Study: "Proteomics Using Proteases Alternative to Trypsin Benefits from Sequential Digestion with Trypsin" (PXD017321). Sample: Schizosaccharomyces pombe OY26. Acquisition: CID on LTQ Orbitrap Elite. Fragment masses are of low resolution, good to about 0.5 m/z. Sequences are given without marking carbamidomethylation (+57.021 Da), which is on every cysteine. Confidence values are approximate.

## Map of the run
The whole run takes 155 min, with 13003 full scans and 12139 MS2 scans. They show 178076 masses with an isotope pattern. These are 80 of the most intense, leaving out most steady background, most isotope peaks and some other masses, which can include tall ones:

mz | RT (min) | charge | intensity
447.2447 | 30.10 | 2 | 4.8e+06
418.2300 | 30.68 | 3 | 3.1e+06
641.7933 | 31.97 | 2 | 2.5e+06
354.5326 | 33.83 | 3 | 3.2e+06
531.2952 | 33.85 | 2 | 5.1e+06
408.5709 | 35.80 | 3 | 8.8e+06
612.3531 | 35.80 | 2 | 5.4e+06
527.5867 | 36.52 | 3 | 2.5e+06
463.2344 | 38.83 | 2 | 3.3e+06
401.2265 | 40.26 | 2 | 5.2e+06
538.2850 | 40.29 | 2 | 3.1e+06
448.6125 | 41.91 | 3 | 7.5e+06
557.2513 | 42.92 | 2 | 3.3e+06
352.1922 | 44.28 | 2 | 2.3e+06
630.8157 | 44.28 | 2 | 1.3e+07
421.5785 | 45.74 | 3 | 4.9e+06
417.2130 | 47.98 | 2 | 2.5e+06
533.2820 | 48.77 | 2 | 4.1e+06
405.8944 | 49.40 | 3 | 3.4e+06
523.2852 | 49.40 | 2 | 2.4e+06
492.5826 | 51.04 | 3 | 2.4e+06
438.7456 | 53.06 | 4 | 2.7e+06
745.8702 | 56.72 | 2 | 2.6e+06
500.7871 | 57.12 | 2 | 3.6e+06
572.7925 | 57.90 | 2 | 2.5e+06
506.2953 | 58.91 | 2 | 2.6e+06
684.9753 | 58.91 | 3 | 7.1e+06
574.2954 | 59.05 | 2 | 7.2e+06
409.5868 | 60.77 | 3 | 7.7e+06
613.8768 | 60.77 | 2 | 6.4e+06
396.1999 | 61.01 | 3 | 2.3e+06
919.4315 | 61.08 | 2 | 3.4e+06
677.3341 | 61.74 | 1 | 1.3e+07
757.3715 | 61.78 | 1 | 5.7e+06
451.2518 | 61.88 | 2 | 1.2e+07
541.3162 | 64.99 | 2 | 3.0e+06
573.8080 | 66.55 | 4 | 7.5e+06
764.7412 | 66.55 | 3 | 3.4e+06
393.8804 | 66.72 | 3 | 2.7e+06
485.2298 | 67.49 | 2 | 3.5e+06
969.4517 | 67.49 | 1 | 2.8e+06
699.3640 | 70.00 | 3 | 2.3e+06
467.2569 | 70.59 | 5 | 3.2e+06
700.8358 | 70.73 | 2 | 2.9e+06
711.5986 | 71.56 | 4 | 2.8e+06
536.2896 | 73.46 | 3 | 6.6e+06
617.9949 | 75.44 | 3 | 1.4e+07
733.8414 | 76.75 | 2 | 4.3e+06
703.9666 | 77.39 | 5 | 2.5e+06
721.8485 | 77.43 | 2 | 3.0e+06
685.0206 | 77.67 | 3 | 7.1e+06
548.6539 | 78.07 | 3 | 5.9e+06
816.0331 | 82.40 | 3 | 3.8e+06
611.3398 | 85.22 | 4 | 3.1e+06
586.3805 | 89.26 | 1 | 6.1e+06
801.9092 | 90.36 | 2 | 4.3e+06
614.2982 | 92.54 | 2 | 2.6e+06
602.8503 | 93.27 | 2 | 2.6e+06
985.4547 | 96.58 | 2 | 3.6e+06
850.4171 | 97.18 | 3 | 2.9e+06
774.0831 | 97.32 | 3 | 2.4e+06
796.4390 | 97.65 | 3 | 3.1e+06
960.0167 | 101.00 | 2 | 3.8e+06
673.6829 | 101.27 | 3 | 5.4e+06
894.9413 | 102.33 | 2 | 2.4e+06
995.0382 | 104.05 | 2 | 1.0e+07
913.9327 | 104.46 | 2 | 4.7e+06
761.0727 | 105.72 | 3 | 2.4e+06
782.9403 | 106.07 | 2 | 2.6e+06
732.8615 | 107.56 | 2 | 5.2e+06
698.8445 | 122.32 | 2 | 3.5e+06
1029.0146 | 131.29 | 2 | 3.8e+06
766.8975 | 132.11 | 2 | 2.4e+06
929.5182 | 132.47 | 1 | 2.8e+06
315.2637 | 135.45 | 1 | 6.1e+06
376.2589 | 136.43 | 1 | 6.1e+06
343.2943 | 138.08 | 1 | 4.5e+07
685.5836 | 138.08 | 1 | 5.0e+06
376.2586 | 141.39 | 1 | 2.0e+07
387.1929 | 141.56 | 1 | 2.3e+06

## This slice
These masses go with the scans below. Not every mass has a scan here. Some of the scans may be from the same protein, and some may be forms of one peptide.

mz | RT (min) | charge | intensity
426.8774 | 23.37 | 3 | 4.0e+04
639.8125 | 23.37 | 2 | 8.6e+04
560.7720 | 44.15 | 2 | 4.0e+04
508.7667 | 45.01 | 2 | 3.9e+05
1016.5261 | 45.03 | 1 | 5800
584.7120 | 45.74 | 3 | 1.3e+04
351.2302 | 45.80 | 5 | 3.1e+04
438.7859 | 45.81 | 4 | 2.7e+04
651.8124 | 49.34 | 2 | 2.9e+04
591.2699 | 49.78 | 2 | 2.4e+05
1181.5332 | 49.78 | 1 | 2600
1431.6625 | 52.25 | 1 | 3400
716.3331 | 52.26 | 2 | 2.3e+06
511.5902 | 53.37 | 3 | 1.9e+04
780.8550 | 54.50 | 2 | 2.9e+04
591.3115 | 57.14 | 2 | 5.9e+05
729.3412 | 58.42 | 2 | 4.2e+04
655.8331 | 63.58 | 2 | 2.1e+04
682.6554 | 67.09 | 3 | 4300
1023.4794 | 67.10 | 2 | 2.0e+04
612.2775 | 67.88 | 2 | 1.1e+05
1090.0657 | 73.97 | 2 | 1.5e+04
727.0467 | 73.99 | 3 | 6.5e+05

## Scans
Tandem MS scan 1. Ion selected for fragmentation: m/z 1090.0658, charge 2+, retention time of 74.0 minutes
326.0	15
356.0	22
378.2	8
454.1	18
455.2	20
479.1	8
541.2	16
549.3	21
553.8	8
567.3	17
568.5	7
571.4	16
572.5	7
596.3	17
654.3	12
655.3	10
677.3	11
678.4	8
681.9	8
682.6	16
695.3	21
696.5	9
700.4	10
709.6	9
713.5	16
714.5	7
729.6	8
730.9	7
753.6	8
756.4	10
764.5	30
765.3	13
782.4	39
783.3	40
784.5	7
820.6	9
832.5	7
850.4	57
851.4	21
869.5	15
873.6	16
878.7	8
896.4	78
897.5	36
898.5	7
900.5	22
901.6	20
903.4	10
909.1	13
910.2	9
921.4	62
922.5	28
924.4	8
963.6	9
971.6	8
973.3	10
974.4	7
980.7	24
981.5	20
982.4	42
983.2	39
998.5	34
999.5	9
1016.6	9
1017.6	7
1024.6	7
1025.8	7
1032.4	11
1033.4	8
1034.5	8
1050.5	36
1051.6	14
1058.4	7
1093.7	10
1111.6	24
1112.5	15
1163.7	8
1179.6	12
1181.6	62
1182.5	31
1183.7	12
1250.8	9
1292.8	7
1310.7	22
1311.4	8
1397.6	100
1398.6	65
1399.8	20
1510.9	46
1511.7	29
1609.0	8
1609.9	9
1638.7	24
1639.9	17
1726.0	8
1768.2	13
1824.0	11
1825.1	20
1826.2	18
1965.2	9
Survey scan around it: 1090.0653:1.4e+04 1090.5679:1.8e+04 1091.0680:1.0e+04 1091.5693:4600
Shortlist:
* SQPVEKISELPAGSTTVVHAE: 99%
Explained peaks:
m/z 1397.6: y14
m/z 1398.6: y14 iso1
m/z 1181.6: y12
m/z 1510.9: y15
m/z 982.4: y19++
m/z 782.4: b7
m/z 998.5: b9
m/z 1182.5: y12 iso1
m/z 764.5: b7-H2O
m/z 1511.7: y15 iso1
m/z 1638.7: y16
m/z 1111.6: b10
m/z 900.5: y9
m/z 356.0: y3
m/z 1310.7: y13
m/z 455.2: y4
m/z 1639.9: y16 iso1
m/z 541.2: b5
m/z 1112.5: b10 iso1
m/z 869.5: b8
m/z 1824.0: b18
m/z 655.3: y6
m/z 1093.7: b10-H2O
m/z 756.4: y7
m/z 1016.6: b20++
m/z 999.5: b9 iso1
m/z 971.6: y10
m/z 1163.7: y12-H2O
m/z 1292.8: y13-H2O

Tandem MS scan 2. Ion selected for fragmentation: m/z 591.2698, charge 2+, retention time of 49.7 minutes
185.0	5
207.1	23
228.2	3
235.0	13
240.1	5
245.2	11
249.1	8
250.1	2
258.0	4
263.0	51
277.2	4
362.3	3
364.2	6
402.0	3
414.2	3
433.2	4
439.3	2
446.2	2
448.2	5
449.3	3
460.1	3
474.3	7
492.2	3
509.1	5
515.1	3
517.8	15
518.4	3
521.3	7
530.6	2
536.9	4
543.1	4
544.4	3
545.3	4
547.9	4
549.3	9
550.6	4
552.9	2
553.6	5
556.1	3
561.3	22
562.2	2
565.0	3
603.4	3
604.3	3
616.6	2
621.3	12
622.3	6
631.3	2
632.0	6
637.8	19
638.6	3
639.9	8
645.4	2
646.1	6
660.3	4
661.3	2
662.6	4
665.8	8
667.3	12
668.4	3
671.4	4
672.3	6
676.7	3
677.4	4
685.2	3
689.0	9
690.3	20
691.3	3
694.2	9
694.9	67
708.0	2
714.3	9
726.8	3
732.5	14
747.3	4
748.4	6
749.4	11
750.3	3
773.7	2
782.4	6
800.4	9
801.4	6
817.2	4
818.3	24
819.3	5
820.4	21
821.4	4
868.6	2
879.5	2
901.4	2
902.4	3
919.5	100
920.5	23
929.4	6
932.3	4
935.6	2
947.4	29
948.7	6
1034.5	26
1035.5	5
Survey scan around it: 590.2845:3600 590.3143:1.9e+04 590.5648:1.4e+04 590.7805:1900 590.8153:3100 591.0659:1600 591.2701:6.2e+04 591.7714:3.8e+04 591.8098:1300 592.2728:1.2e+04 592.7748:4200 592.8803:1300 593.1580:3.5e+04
Shortlist:
* SFEQEKAVDE: 99%
Explained peaks:
m/z 919.5: b8
m/z 263.0: y2
m/z 947.4: y8
m/z 1034.5: b9
m/z 818.3: y7
m/z 207.1: a2
m/z 920.5: b8 iso1
m/z 561.3: y5
m/z 820.4: b7
m/z 690.3: y6
m/z 517.8: b9++
m/z 235.0: b2
m/z 621.3: b5
m/z 749.4: b6
m/z 245.2: y2-H2O
m/z 800.4: y7-H2O
m/z 364.2: b3
m/z 929.4: y8-H2O
m/z 622.3: b5 iso1
m/z 672.3: y6-H2O
m/z 1035.5: b9 iso1
m/z 819.3: y7 iso1
m/z 433.2: y4
m/z 821.4: b7 iso1
m/z 750.3: b6 iso1
m/z 492.2: b4
m/z 691.3: y6 iso1
m/z 902.4: b8-NH3
m/z 362.3: y3
m/z 562.2: y5 iso1

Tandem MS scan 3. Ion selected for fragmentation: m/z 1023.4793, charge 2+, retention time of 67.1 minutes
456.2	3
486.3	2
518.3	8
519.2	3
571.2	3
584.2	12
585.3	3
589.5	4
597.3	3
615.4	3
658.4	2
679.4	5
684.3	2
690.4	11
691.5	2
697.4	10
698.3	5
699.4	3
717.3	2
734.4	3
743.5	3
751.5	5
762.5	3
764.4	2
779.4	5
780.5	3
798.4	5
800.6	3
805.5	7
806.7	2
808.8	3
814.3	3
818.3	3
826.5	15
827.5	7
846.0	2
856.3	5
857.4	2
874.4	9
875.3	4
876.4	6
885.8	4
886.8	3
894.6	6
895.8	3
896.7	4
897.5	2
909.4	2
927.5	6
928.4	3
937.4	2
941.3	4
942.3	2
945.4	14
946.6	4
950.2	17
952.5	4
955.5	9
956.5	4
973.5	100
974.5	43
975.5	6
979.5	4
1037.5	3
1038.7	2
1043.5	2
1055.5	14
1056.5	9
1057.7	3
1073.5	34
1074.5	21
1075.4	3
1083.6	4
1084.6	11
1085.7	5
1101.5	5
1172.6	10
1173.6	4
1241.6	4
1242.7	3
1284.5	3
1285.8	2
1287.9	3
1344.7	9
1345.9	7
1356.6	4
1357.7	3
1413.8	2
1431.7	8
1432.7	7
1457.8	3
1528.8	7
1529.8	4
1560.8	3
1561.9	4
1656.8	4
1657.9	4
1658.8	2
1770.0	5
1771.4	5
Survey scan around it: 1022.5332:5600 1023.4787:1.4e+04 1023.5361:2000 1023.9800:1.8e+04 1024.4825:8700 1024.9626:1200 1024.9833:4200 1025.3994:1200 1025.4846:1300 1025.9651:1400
Shortlist:
* AAITEESGDAQPADTAKIEE: 99%
Explained peaks:
m/z 973.5: y9
m/z 974.5: y9 iso1
m/z 1073.5: b11
m/z 1074.5: b11 iso1
m/z 950.2: b19++
m/z 1055.5: b11-H2O
m/z 945.4: b10
m/z 1084.6: y10-NH3
m/z 690.4: y6
m/z 1172.6: y11
m/z 955.5: y9-H2O
m/z 1344.7: y13
m/z 874.4: b9
m/z 1431.7: y14
m/z 518.3: y4
m/z 1528.8: b16
m/z 1432.7: y14 iso1
m/z 805.5: y7
m/z 1345.9: y13 iso1
m/z 876.4: y8
m/z 927.5: b10-H2O
m/z 856.3: b9-H2O
m/z 1085.7: y10-NH3 iso1
m/z 1770.0: b18
m/z 1173.6: y11 iso1
m/z 1657.9: b17 iso1
m/z 1356.6: b14
m/z 1529.8: b16 iso1
m/z 946.6: b10 iso1
m/z 1656.8: b17
m/z 1083.6: y10-H2O
m/z 1241.6: b13
m/z 589.5: y5
m/z 875.3: b9 iso1
m/z 928.4: b10-H2O iso1
m/z 1457.8: b15
m/z 1560.8: y15
m/z 1357.7: b14 iso1
m/z 1242.7: b13 iso1
m/z 597.3: b6-H2O
m/z 615.4: b6
m/z 519.2: y4 iso1
m/z 1413.8: y14-H2O
m/z 691.5: y6 iso1
m/z 684.3: b7-H2O
m/z 486.3: b5

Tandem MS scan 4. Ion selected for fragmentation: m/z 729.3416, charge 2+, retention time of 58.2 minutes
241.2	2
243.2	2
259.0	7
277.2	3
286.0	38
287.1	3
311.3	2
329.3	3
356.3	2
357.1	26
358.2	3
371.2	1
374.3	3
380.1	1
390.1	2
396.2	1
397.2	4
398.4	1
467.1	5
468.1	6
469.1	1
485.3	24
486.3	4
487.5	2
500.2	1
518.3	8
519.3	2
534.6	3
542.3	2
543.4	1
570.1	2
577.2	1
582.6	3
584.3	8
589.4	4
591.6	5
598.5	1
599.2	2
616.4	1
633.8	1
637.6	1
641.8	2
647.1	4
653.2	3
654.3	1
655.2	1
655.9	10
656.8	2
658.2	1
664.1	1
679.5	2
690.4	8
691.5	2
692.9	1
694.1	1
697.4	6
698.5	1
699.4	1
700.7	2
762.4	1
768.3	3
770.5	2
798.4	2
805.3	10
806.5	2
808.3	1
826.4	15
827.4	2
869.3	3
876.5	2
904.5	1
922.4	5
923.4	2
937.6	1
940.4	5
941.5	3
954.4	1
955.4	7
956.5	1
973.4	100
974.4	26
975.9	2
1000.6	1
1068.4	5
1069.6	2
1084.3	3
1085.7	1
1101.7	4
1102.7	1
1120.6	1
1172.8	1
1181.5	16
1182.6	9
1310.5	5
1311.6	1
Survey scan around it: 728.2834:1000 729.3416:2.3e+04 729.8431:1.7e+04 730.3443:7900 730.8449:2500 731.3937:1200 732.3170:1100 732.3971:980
Against scan 3, this peptide measures about 588.28 Da lighter. Recurring here: that scan's y4, y5, y6, y7, y8 and y9. Shifted by that mass: that scan's b9 to 286.0 (b3 here), b10 to 357.1 (b4 here), b11 to 485.3 (b5 here), b13 to 653.2 (b7 here), b14 to 768.3 (b8 here).
Shortlist:
* [Delta:H(2)C(2)]-SGDAQPADTAKIEE: 85%
Explained peaks:
m/z 973.4: y9
m/z 286.0: b3
m/z 974.4: y9 iso1
m/z 357.1: b4
m/z 485.3: b5
m/z 1181.5: b12
m/z 805.3: y7
m/z 655.9: b13++
m/z 1182.6: b12 iso1
m/z 690.4: y6
m/z 518.3: y4
m/z 259.0: y2-H2O
m/z 955.4: y9-H2O
m/z 468.1: b5-NH3
m/z 1068.4: b11
m/z 467.1: b5-H2O
m/z 940.4: b10
m/z 1310.5: b13
m/z 922.4: b10-H2O
m/z 486.3: b5 iso1
m/z 589.4: y5
m/z 653.2: b7
m/z 277.2: y2
m/z 869.3: b9
m/z 768.3: b8
m/z 941.5: b10 iso1
m/z 358.2: b4 iso1
m/z 876.5: y8
m/z 691.5: y6 iso1
m/z 806.5: y7 iso1
m/z 519.3: y4 iso1
m/z 1069.6: b11 iso1
m/z 956.5: y9-H2O iso1
m/z 1311.6: b13 iso1
m/z 654.3: b7 iso1
m/z 469.1: b5-NH3 iso1

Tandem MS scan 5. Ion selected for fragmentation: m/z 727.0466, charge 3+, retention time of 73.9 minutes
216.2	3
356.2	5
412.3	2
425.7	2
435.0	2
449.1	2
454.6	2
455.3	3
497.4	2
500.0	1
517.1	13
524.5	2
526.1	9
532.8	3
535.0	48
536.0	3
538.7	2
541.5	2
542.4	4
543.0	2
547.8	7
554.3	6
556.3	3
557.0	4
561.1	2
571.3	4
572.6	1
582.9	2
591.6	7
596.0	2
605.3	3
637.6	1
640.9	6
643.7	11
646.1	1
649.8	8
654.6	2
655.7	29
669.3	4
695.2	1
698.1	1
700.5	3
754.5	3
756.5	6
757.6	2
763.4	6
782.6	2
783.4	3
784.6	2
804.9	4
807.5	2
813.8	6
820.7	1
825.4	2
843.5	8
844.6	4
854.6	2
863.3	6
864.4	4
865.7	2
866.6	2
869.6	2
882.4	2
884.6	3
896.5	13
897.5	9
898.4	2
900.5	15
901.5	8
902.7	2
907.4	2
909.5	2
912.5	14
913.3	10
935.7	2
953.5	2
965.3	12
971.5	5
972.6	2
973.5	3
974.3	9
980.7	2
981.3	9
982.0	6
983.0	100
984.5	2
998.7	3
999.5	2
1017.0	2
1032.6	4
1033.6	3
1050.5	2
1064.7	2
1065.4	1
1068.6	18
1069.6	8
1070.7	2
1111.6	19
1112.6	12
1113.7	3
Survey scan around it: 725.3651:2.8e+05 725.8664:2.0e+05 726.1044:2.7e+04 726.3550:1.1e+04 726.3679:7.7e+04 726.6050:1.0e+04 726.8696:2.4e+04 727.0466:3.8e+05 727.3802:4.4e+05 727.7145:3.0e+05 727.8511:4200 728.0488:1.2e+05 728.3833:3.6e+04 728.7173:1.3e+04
Same neutral mass as scan 1, in a different charge state and at about the same time. Recurring here: scan 1's b7, b9, b10, y3, y4, y7, y9 and y10.
Shortlist:
* SQPVEKISELPAGSTTVVHAE: 99%
Explained peaks:
m/z 983.0: y19++
m/z 535.0: y11++
m/z 655.7: y19+++ or y13++
m/z 1111.6: b10
m/z 1068.6: y11
m/z 900.5: y9
m/z 912.5: b18++
m/z 1112.6: b10 iso1
m/z 526.1: y11-H2O++
m/z 981.3: b19++
m/z 843.5: y8
m/z 1069.6: y11 iso1
m/z 901.5: y9 iso1
m/z 756.5: y7
m/z 554.3: y5
m/z 971.5: y10
m/z 356.2: y3
m/z 844.6: y8 iso1
m/z 455.3: y4
m/z 216.2: b2
m/z 884.6: y17++
m/z 998.7: b9
m/z 757.6: y7 iso1
m/z 782.6: b7
m/z 972.6: y10 iso1

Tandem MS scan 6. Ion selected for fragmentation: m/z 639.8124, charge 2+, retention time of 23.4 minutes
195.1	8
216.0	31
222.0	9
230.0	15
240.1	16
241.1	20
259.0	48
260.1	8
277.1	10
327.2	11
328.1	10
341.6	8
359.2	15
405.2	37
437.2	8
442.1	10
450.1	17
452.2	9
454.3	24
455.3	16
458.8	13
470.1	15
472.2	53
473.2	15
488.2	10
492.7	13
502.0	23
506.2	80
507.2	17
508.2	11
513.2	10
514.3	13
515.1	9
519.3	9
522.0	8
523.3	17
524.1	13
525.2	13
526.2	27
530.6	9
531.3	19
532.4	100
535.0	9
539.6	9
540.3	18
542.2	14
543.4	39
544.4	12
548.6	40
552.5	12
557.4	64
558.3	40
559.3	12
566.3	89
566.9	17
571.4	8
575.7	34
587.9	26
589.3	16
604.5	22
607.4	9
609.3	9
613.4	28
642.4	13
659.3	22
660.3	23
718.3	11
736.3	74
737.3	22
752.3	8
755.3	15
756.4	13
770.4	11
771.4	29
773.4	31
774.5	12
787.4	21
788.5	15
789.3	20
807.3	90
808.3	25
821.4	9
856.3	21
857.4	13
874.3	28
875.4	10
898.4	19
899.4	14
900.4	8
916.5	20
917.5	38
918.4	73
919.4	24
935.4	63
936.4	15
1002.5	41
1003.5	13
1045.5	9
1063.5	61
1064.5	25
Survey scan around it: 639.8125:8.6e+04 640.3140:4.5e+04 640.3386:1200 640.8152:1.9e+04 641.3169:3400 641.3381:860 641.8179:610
Shortlist:
* SQKQATETKEE: 99%
Explained peaks:
m/z 532.4: y9++
m/z 807.3: y7
m/z 566.3: b10++
m/z 506.2: y4
m/z 736.3: y6
m/z 935.4: y8
m/z 1063.5: y9
m/z 472.2: b4
m/z 1002.5: b9
m/z 543.4: b5
m/z 405.2: y3
m/z 216.0: b2
m/z 773.4: b7
m/z 874.3: b8
m/z 526.2: b5-NH3
m/z 1064.5: y9 iso1
m/z 808.3: y7 iso1
m/z 454.3: b4-H2O
m/z 737.3: y6 iso1
m/z 789.3: y7-H2O
m/z 507.2: y4 iso1
m/z 755.3: b7-H2O
m/z 936.4: y8 iso1
m/z 473.2: b4 iso1
m/z 1003.5: b9 iso1
m/z 544.4: b5 iso1
m/z 774.5: b7 iso1
m/z 327.2: b3-NH3
m/z 718.3: y6-H2O
m/z 277.1: y2
m/z 488.2: y4-H2O
m/z 875.4: b8 iso1
m/z 1045.5: y9-H2O

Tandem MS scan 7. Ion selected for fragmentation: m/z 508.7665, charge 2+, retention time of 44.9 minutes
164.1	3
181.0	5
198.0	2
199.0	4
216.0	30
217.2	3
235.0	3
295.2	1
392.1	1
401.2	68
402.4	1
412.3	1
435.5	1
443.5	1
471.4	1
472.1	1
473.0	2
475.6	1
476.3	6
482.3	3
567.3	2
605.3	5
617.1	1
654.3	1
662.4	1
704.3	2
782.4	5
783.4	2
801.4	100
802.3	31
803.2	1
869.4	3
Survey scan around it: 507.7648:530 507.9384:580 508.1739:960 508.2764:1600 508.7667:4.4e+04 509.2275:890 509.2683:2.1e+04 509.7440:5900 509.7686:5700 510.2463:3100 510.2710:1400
Relative to scan 1, this peptide measures about 1162.60 Da lighter. The peaks in common include scan 1's b7 and b8. Moved by the same mass, divided by the ion's charge: that scan's y14 to 235.0 (y2 here), y16 to 476.3 (y4 here), y19++ to 401.2 (y7++ here).
Shortlist:
* SQPVEKISE: 99%
Explained peaks:
m/z 801.4: y7
m/z 401.2: y7++
m/z 802.3: y7 iso1
m/z 216.0: b2
m/z 476.3: y4
m/z 605.3: y5
m/z 782.4: b7
m/z 199.0: b2-NH3
m/z 235.0: y2
m/z 869.4: b8
m/z 704.3: y6
m/z 198.0: b2-H2O

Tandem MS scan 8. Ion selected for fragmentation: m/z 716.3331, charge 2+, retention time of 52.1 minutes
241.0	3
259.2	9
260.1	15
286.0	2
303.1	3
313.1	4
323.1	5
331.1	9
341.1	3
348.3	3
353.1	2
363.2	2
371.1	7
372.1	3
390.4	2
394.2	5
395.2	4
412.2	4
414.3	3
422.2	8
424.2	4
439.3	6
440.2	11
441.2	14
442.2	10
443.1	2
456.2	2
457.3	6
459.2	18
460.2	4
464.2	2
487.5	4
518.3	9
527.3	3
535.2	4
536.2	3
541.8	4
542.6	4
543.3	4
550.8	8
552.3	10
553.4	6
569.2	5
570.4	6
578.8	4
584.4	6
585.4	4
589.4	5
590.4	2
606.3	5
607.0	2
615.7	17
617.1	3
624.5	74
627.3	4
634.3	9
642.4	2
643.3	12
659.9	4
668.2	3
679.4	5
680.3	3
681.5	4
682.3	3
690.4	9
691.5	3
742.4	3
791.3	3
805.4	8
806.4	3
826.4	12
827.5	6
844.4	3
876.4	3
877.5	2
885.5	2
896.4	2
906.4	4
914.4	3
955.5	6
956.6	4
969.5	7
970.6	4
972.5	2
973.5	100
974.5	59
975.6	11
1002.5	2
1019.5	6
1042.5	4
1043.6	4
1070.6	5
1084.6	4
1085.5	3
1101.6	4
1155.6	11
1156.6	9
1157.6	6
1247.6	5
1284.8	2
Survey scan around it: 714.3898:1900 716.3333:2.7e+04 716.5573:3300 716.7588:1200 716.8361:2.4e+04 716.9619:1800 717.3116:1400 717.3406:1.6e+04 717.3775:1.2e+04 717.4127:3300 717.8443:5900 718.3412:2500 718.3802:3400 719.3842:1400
Relative to scan 4, this peptide measures about 26.02 Da lighter. Recurring here: that scan's y4, y5, y6, y7, y8 and y9. Shifted by that mass: that scan's b3 to 260.1, b4 to 331.1, b5 to 459.2, b7 to 627.3, b8 to 742.4.
Shortlist:
* SGDAQPADTAKIEE: 99%
Explained peaks:
m/z 973.5: y9
m/z 974.5: y9 iso1
m/z 459.2: b5
m/z 260.1: b3
m/z 441.2: b5-H2O
m/z 826.4: b9-NH3
m/z 1155.6: b12
m/z 331.1: b4
m/z 690.4: y6
m/z 1156.6: b12 iso1
m/z 518.3: y4
m/z 259.2: y2-H2O
m/z 805.4: y7
m/z 955.5: y9-H2O
m/z 827.5: b9-NH3 iso1
m/z 589.4: y5
m/z 627.3: b7
m/z 460.2: b5 iso1
m/z 1042.5: b11
m/z 313.1: b4-H2O
m/z 956.6: y9-H2O iso1
m/z 1101.6: y10
m/z 876.4: y8
m/z 914.4: b10
m/z 303.1: a4
m/z 742.4: b8
m/z 806.4: y7 iso1
m/z 691.5: y6 iso1
m/z 896.4: b10-H2O
m/z 590.4: y5 iso1
m/z 1284.8: b13

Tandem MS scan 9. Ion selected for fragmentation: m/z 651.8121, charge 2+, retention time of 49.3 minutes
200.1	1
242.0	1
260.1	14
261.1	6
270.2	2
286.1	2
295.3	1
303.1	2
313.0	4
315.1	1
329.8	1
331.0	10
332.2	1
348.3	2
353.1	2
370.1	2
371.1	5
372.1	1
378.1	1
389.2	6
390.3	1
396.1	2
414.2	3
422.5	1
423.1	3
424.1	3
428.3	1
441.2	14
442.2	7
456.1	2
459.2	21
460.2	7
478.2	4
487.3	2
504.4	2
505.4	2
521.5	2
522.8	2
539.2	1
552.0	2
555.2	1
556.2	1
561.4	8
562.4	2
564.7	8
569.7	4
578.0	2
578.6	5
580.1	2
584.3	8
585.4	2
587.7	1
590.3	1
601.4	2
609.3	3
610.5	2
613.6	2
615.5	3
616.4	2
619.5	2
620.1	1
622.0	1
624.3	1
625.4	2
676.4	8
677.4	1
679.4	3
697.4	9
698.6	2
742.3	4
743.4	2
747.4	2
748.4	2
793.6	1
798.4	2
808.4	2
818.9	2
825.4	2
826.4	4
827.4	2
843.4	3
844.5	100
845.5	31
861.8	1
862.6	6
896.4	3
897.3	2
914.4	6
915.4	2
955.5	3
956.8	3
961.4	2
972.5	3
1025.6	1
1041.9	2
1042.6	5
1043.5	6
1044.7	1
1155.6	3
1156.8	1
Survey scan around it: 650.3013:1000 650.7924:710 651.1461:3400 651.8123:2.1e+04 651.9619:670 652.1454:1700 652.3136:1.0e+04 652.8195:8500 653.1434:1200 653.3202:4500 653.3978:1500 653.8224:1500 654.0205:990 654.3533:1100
Compared with scan 8, this peptide measures about 129.04 Da lighter. The peaks in common include scan 8's b3, b4, b5, b8, b10, b11 and b12. Moved by the same mass: that scan's y4 to 389.2 (y3 here), y6 to 561.4 (y5 here), y7 to 676.4 (y6 here), y8 to 747.4 (y7 here), y9 to 844.5 (y8 here).
Shortlist:
* SGDAQPADTAKIE: 99%
Explained peaks:
m/z 844.5: y8
m/z 845.5: y8 iso1
m/z 459.2: b5
m/z 441.2: b5-H2O
m/z 260.1: b3
m/z 331.0: b4
m/z 561.4: y5
m/z 676.4: y6
m/z 1043.5: y10
m/z 389.2: y3
m/z 914.4: b10
m/z 1042.6: b11
m/z 371.1: y3-H2O
m/z 742.3: b8
m/z 313.0: b4-H2O
m/z 972.5: y9
m/z 1155.6: b12
m/z 843.4: b9
m/z 609.3: b7-H2O
m/z 896.4: b10-H2O
m/z 955.5: y9-NH3
m/z 747.4: y7
m/z 303.1: a4
m/z 915.4: b10 iso1
m/z 743.4: b8 iso1
m/z 562.4: y5 iso1
m/z 677.4: y6 iso1
m/z 1044.7: y10 iso1
m/z 390.3: y3 iso1
m/z 372.1: y3-H2O iso1

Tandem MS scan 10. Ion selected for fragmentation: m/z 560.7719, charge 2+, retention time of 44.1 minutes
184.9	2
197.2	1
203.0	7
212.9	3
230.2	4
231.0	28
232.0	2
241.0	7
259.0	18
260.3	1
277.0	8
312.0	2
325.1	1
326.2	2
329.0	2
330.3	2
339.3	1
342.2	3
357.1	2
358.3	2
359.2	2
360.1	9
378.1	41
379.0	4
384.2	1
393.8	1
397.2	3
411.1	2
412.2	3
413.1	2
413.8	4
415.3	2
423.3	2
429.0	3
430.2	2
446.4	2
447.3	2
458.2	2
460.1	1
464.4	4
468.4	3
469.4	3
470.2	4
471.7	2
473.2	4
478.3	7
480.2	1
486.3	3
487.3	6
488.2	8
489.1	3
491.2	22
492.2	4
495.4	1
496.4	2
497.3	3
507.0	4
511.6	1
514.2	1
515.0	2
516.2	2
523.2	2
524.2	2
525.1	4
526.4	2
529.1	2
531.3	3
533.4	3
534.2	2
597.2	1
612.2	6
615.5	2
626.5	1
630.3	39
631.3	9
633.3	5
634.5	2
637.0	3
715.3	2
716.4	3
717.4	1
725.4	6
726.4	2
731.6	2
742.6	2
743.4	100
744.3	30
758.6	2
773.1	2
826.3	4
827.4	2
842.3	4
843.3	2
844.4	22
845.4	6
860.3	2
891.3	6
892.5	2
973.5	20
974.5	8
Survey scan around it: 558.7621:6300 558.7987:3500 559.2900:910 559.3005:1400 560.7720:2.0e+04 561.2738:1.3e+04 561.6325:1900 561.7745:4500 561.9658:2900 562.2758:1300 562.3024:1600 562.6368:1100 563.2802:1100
Shortlist:
* TKEEAAITEE: 99%
Explained peaks:
m/z 743.4: b7
m/z 378.1: y3
m/z 630.3: b6
m/z 744.3: b7 iso1
m/z 844.4: b8
m/z 491.2: y4
m/z 973.5: b9
m/z 259.0: y2-H2O
m/z 631.3: b6 iso1
m/z 360.1: y3-H2O
m/z 277.0: y2
m/z 488.2: b4
m/z 974.5: b9 iso1
m/z 845.4: b8 iso1
m/z 891.3: y8
m/z 612.2: b6-H2O
m/z 725.4: b7-H2O
m/z 633.3: y6
m/z 473.2: y4-H2O
m/z 470.2: b4-H2O
m/z 379.0: y3 iso1
m/z 826.3: b8-H2O
m/z 492.2: y4 iso1
m/z 230.2: b2
m/z 342.2: b3-NH3
m/z 531.3: a5
m/z 489.1: b4 iso1
m/z 892.5: y8 iso1

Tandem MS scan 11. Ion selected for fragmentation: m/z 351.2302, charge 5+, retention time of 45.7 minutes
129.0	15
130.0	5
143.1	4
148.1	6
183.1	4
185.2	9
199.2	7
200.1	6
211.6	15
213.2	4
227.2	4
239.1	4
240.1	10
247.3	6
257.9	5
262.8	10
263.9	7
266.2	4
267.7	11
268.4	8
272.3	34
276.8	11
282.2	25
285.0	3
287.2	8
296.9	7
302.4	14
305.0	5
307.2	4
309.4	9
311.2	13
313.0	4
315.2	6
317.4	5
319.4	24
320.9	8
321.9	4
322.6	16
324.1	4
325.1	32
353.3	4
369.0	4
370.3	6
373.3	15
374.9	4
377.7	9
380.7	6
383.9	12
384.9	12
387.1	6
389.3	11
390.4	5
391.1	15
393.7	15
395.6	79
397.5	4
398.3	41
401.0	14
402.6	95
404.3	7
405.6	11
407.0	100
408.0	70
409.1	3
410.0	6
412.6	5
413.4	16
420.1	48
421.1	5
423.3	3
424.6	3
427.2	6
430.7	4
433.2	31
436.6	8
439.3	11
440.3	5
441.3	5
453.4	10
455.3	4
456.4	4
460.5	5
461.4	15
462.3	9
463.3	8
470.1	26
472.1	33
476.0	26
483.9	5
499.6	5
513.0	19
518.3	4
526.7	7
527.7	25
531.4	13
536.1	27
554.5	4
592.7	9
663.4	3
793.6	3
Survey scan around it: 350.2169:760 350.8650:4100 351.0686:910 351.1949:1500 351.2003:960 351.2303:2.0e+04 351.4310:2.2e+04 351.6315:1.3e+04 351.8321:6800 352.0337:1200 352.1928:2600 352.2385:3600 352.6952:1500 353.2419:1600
Shortlist:
* KAQKLIQKLGLKRVE: 99%
Explained peaks:
m/z 395.6: y10+++
m/z 272.3: y7+++
m/z 472.1: y8++
m/z 433.2: y11+++
m/z 470.1: b8++
m/z 531.4: y4
m/z 311.2: b3-NH3
m/z 439.3: b4-NH3
m/z 592.7: y10++
m/z 148.1: y1
m/z 456.4: b4

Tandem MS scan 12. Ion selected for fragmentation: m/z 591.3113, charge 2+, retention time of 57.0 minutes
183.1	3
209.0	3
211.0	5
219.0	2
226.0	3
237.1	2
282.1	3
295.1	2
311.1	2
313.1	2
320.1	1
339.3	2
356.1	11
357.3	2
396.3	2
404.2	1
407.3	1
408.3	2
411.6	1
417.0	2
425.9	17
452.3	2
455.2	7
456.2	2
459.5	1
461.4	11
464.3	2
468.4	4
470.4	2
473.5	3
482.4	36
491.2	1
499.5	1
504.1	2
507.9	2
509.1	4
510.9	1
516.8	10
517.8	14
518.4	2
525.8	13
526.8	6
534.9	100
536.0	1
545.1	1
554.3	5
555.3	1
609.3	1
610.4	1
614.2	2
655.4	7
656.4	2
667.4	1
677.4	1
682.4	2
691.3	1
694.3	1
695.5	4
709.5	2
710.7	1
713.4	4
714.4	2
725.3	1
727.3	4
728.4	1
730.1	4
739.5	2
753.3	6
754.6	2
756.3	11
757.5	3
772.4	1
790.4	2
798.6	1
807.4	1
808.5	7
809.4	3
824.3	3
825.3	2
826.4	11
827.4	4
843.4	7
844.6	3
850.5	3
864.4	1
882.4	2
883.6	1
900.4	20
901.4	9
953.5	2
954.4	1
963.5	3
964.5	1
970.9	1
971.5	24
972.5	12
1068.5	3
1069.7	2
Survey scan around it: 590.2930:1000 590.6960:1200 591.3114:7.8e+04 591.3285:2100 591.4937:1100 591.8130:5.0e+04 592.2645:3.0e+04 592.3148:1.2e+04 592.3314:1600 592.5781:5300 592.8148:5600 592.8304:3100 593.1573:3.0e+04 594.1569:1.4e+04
Compared with scan 1, the neutral mass is about 997.51 Da lighter. Recurring here: scan 1's y3, y4, y6, y7, y9 and y10. Shifted by that mass, divided by the ion's charge: that scan's b18 to 826.4 (b9 here), b20++ to 517.8 (b11++ here).
Shortlist:
* LPAGSTTVVHAE: 99%
Explained peaks:
m/z 534.9: y11++
m/z 482.4: b10++
m/z 971.5: y10
m/z 900.4: y9
m/z 517.8: b11++
m/z 525.8: y11-H2O++
m/z 972.5: y10 iso1
m/z 356.1: y3
m/z 826.4: b9
m/z 756.3: y7
m/z 901.4: y9 iso1
m/z 808.5: b9-H2O
m/z 655.4: y6
m/z 455.2: y4
m/z 843.4: y8
m/z 211.0: b2
m/z 554.3: y5
m/z 827.4: b9 iso1
m/z 727.3: b8
m/z 963.5: b10
m/z 757.5: y7 iso1
m/z 1068.5: y11
m/z 809.4: b9-H2O iso1
m/z 282.1: b3
m/z 183.1: a2
m/z 357.3: y3 iso1
m/z 219.0: y2
m/z 656.4: y6 iso1
m/z 456.2: y4 iso1
m/z 882.4: y9-H2O
m/z 953.5: y10-H2O
m/z 1069.7: y11 iso1
m/z 964.5: b10 iso1
m/z 728.4: b8 iso1
m/z 954.4: y10-H2O iso1
m/z 555.3: y5 iso1

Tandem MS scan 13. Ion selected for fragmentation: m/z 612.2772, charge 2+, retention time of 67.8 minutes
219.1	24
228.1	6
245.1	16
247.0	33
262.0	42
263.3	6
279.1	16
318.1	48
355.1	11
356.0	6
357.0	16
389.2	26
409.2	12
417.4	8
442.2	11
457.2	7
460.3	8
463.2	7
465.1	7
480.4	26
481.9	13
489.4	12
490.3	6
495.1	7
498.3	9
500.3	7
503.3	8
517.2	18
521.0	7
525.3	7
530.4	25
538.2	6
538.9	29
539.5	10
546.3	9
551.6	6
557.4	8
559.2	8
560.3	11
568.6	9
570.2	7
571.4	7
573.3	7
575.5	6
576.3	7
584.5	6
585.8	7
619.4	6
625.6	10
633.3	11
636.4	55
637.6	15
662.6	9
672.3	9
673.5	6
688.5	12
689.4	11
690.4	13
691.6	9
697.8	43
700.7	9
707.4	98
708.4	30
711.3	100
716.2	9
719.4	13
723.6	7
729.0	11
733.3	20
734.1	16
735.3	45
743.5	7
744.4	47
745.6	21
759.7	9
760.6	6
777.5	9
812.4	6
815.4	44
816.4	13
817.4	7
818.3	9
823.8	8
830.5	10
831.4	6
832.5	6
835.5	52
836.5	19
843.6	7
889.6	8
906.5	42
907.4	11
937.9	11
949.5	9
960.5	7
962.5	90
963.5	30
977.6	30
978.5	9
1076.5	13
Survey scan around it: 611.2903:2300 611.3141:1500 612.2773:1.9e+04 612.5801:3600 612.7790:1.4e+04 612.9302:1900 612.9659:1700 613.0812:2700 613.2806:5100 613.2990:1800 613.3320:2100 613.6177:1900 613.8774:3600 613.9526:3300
Shortlist:
* DMAAQARAFNE: 99%
Explained peaks:
m/z 707.4: y6
m/z 962.5: b9
m/z 636.4: y5
m/z 835.5: y7
m/z 318.1: b3
m/z 744.4: b7
m/z 815.4: b8
m/z 262.0: y2
m/z 906.5: y8
m/z 247.0: b2
m/z 963.5: b9 iso1
m/z 708.4: y6 iso1
m/z 977.6: y9
m/z 480.4: y4 or y9-H2O++
m/z 389.2: b4
m/z 219.1: a2
m/z 745.6: b7 iso1
m/z 836.5: y7 iso1
m/z 517.2: b5
m/z 245.1: y2-NH3
m/z 637.6: y5 iso1
m/z 816.4: b8 iso1
m/z 1076.5: b10
m/z 409.2: y3
m/z 489.4: y9++
m/z 907.4: y8 iso1
m/z 560.3: a6
m/z 978.5: y9 iso1
m/z 960.5: y9-NH3
m/z 500.3: b5-NH3
m/z 463.2: y4-NH3
m/z 570.2: b6-H2O

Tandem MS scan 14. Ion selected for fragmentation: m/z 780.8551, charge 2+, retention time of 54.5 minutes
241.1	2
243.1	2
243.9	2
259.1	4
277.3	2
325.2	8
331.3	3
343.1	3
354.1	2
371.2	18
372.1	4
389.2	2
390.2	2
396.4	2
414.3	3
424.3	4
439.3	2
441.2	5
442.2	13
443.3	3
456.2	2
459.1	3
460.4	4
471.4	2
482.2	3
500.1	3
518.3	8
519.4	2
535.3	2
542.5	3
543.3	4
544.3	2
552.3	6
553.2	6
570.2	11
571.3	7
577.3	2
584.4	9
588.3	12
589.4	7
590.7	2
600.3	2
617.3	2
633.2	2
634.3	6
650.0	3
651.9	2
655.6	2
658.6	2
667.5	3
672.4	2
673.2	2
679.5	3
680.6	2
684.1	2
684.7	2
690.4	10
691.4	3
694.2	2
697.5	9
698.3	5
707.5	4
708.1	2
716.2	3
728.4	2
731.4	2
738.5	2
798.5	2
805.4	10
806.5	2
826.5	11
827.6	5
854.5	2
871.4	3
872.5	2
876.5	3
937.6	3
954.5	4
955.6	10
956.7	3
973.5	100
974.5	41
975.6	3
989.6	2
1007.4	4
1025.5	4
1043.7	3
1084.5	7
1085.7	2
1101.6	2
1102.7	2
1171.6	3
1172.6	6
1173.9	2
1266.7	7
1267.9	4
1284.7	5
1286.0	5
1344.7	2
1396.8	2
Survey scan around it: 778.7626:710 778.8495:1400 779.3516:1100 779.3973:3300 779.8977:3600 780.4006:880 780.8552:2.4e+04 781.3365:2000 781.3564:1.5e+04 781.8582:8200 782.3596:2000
Against scan 8, this peptide measures about 129.04 Da heavier. Shared peaks include scan 8's y4, y5, y6, y7, y8, y9 and y10. Shifted by that mass: scan 8's b3 to 389.2 (b4 here), b4 to 460.4 (b5 here), b5 to 588.3 (b6 here), b8 to 871.4 (b9 here), b11 to 1171.6 (b12 here).
Shortlist:
* ESGDAQPADTAKIEE: 99%
Explained peaks:
m/z 973.5: y9
m/z 974.5: y9 iso1
m/z 371.2: b4-H2O
m/z 442.2: b5-H2O
m/z 588.3: b6
m/z 570.2: b6-H2O
m/z 690.4: y6
m/z 955.6: y9-H2O
m/z 805.4: y7
m/z 518.3: y4
m/z 1266.7: b13-H2O
m/z 1084.5: y10-NH3
m/z 589.4: y5
m/z 1172.6: y11
m/z 1284.7: b13
m/z 1025.5: b11-H2O
m/z 460.4: b5
m/z 259.1: y2-H2O
m/z 1267.9: b13-H2O iso1
m/z 954.5: b10-H2O
m/z 1171.6: b12
m/z 691.4: y6 iso1
m/z 956.7: y9-H2O iso1
m/z 871.4: b9
m/z 443.3: b5-H2O iso1
m/z 876.5: y8
m/z 389.2: b4
m/z 728.4: a8
m/z 1101.6: y10
m/z 806.5: y7 iso1
m/z 519.4: y4 iso1
m/z 872.5: b9 iso1

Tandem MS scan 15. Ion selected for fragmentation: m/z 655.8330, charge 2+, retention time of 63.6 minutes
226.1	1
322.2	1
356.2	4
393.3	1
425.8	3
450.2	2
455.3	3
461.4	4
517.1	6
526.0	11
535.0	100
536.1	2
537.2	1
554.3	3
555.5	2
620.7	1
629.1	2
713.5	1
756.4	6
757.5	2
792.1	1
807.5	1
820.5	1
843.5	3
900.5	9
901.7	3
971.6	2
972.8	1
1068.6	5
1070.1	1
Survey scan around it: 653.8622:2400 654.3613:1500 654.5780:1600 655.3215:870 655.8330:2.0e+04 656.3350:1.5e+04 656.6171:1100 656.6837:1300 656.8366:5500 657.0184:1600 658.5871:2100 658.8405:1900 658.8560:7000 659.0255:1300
Against scan 12, this peptide measures about 129.04 Da heavier. Shared peaks include that scan's y4, y5, y7, y8, y9, y10, y11 and y11++.
Shortlist:
* ELPAGSTTVVHAE: 99%
Explained peaks:
m/z 535.0: y11++
m/z 526.0: y11-H2O++
m/z 900.5: y9
m/z 756.4: y7
m/z 1068.6: y11
m/z 356.2: y3
m/z 455.3: y4
m/z 554.3: y5
m/z 901.7: y9 iso1
m/z 843.5: y8
m/z 971.6: y10
m/z 757.5: b8
m/z 555.5: y5 iso1
m/z 322.2: b3-H2O
m/z 393.3: b4-H2O
m/z 972.8: y10 iso1

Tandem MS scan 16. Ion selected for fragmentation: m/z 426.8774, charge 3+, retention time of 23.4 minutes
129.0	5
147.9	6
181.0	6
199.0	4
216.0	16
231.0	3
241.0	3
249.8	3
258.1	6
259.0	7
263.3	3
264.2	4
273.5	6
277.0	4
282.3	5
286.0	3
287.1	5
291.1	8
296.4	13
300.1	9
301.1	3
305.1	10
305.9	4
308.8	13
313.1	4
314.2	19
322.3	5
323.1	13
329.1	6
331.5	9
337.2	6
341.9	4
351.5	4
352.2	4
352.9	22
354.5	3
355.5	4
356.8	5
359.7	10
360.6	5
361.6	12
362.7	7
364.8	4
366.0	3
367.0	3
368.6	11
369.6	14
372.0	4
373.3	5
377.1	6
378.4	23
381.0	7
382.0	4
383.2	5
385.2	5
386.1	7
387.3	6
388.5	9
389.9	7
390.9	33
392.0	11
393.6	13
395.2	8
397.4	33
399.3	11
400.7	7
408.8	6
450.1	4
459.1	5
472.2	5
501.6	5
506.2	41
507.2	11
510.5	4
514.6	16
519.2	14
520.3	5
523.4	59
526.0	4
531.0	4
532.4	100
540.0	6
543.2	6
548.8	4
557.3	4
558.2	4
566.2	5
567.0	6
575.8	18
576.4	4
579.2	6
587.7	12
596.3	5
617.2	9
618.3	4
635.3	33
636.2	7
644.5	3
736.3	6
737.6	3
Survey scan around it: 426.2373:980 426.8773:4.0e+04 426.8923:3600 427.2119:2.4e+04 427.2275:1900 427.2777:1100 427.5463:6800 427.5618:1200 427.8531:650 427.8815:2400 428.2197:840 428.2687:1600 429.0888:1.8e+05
Same neutral mass as scan 6, at another charge and at about the same time. Recurring here: that scan's b2, b4, b5, y4, y6 and y9++.
Shortlist:
* SQKQATETKEE: 99%
Explained peaks:
m/z 532.4: y9++
m/z 523.4: y9-H2O++
m/z 506.2: y4
m/z 635.3: y5
m/z 216.0: b2
m/z 323.1: b6++
m/z 507.2: y4 iso1
m/z 368.6: y6++
m/z 359.7: y6-H2O++
m/z 636.2: y5 iso1
m/z 736.3: y6
m/z 543.2: b5
m/z 472.2: b4

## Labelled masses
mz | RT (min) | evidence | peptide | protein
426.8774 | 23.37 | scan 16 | SQKQATETKEE | egd2
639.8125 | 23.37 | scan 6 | SQKQATETKEE | egd2
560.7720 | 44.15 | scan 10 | TKEEAAITEE | egd2
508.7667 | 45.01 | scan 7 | SQPVEKISE | egd2
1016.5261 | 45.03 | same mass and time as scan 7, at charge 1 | SQPVEKISE | egd2
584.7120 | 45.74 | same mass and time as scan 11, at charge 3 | KAQKLIQKLGLKRVE | egd2
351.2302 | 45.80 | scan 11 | KAQKLIQKLGLKRVE | egd2
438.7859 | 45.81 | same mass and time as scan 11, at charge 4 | KAQKLIQKLGLKRVE | egd2
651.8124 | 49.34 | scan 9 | SGDAQPADTAKIE | egd2
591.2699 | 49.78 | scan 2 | SFEQEKAVDE | egd2
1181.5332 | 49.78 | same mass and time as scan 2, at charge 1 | SFEQEKAVDE | egd2
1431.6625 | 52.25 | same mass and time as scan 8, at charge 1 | SGDAQPADTAKIEE | egd2
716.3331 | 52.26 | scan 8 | SGDAQPADTAKIEE | egd2
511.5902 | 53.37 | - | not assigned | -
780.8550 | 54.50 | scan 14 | ESGDAQPADTAKIEE | egd2
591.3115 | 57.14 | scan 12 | LPAGSTTVVHAE | egd2
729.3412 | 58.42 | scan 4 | [Delta:H(2)C(2)]-SGDAQPADTAKIEE | egd2
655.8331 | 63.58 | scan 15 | ELPAGSTTVVHAE | egd2
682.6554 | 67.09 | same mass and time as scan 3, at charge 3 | AAITEESGDAQPADTAKIEE | egd2
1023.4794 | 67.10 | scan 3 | AAITEESGDAQPADTAKIEE | egd2
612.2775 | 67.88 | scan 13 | DMAAQARAFNE | egd2
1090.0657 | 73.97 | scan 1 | SQPVEKISELPAGSTTVVHAE | egd2
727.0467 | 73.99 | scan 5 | SQPVEKISELPAGSTTVVHAE | egd2

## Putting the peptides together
- Scans 1, 2, 3, 4, 5, 6, 7, 8, 9, 10, 11, 12, 13, 14, 15 and 16: 13 peptides of Nascent polypeptide-associated complex subunit alpha (egd2, P87147). These scans cover residues 5-40 and 80-131 of its 173 residues.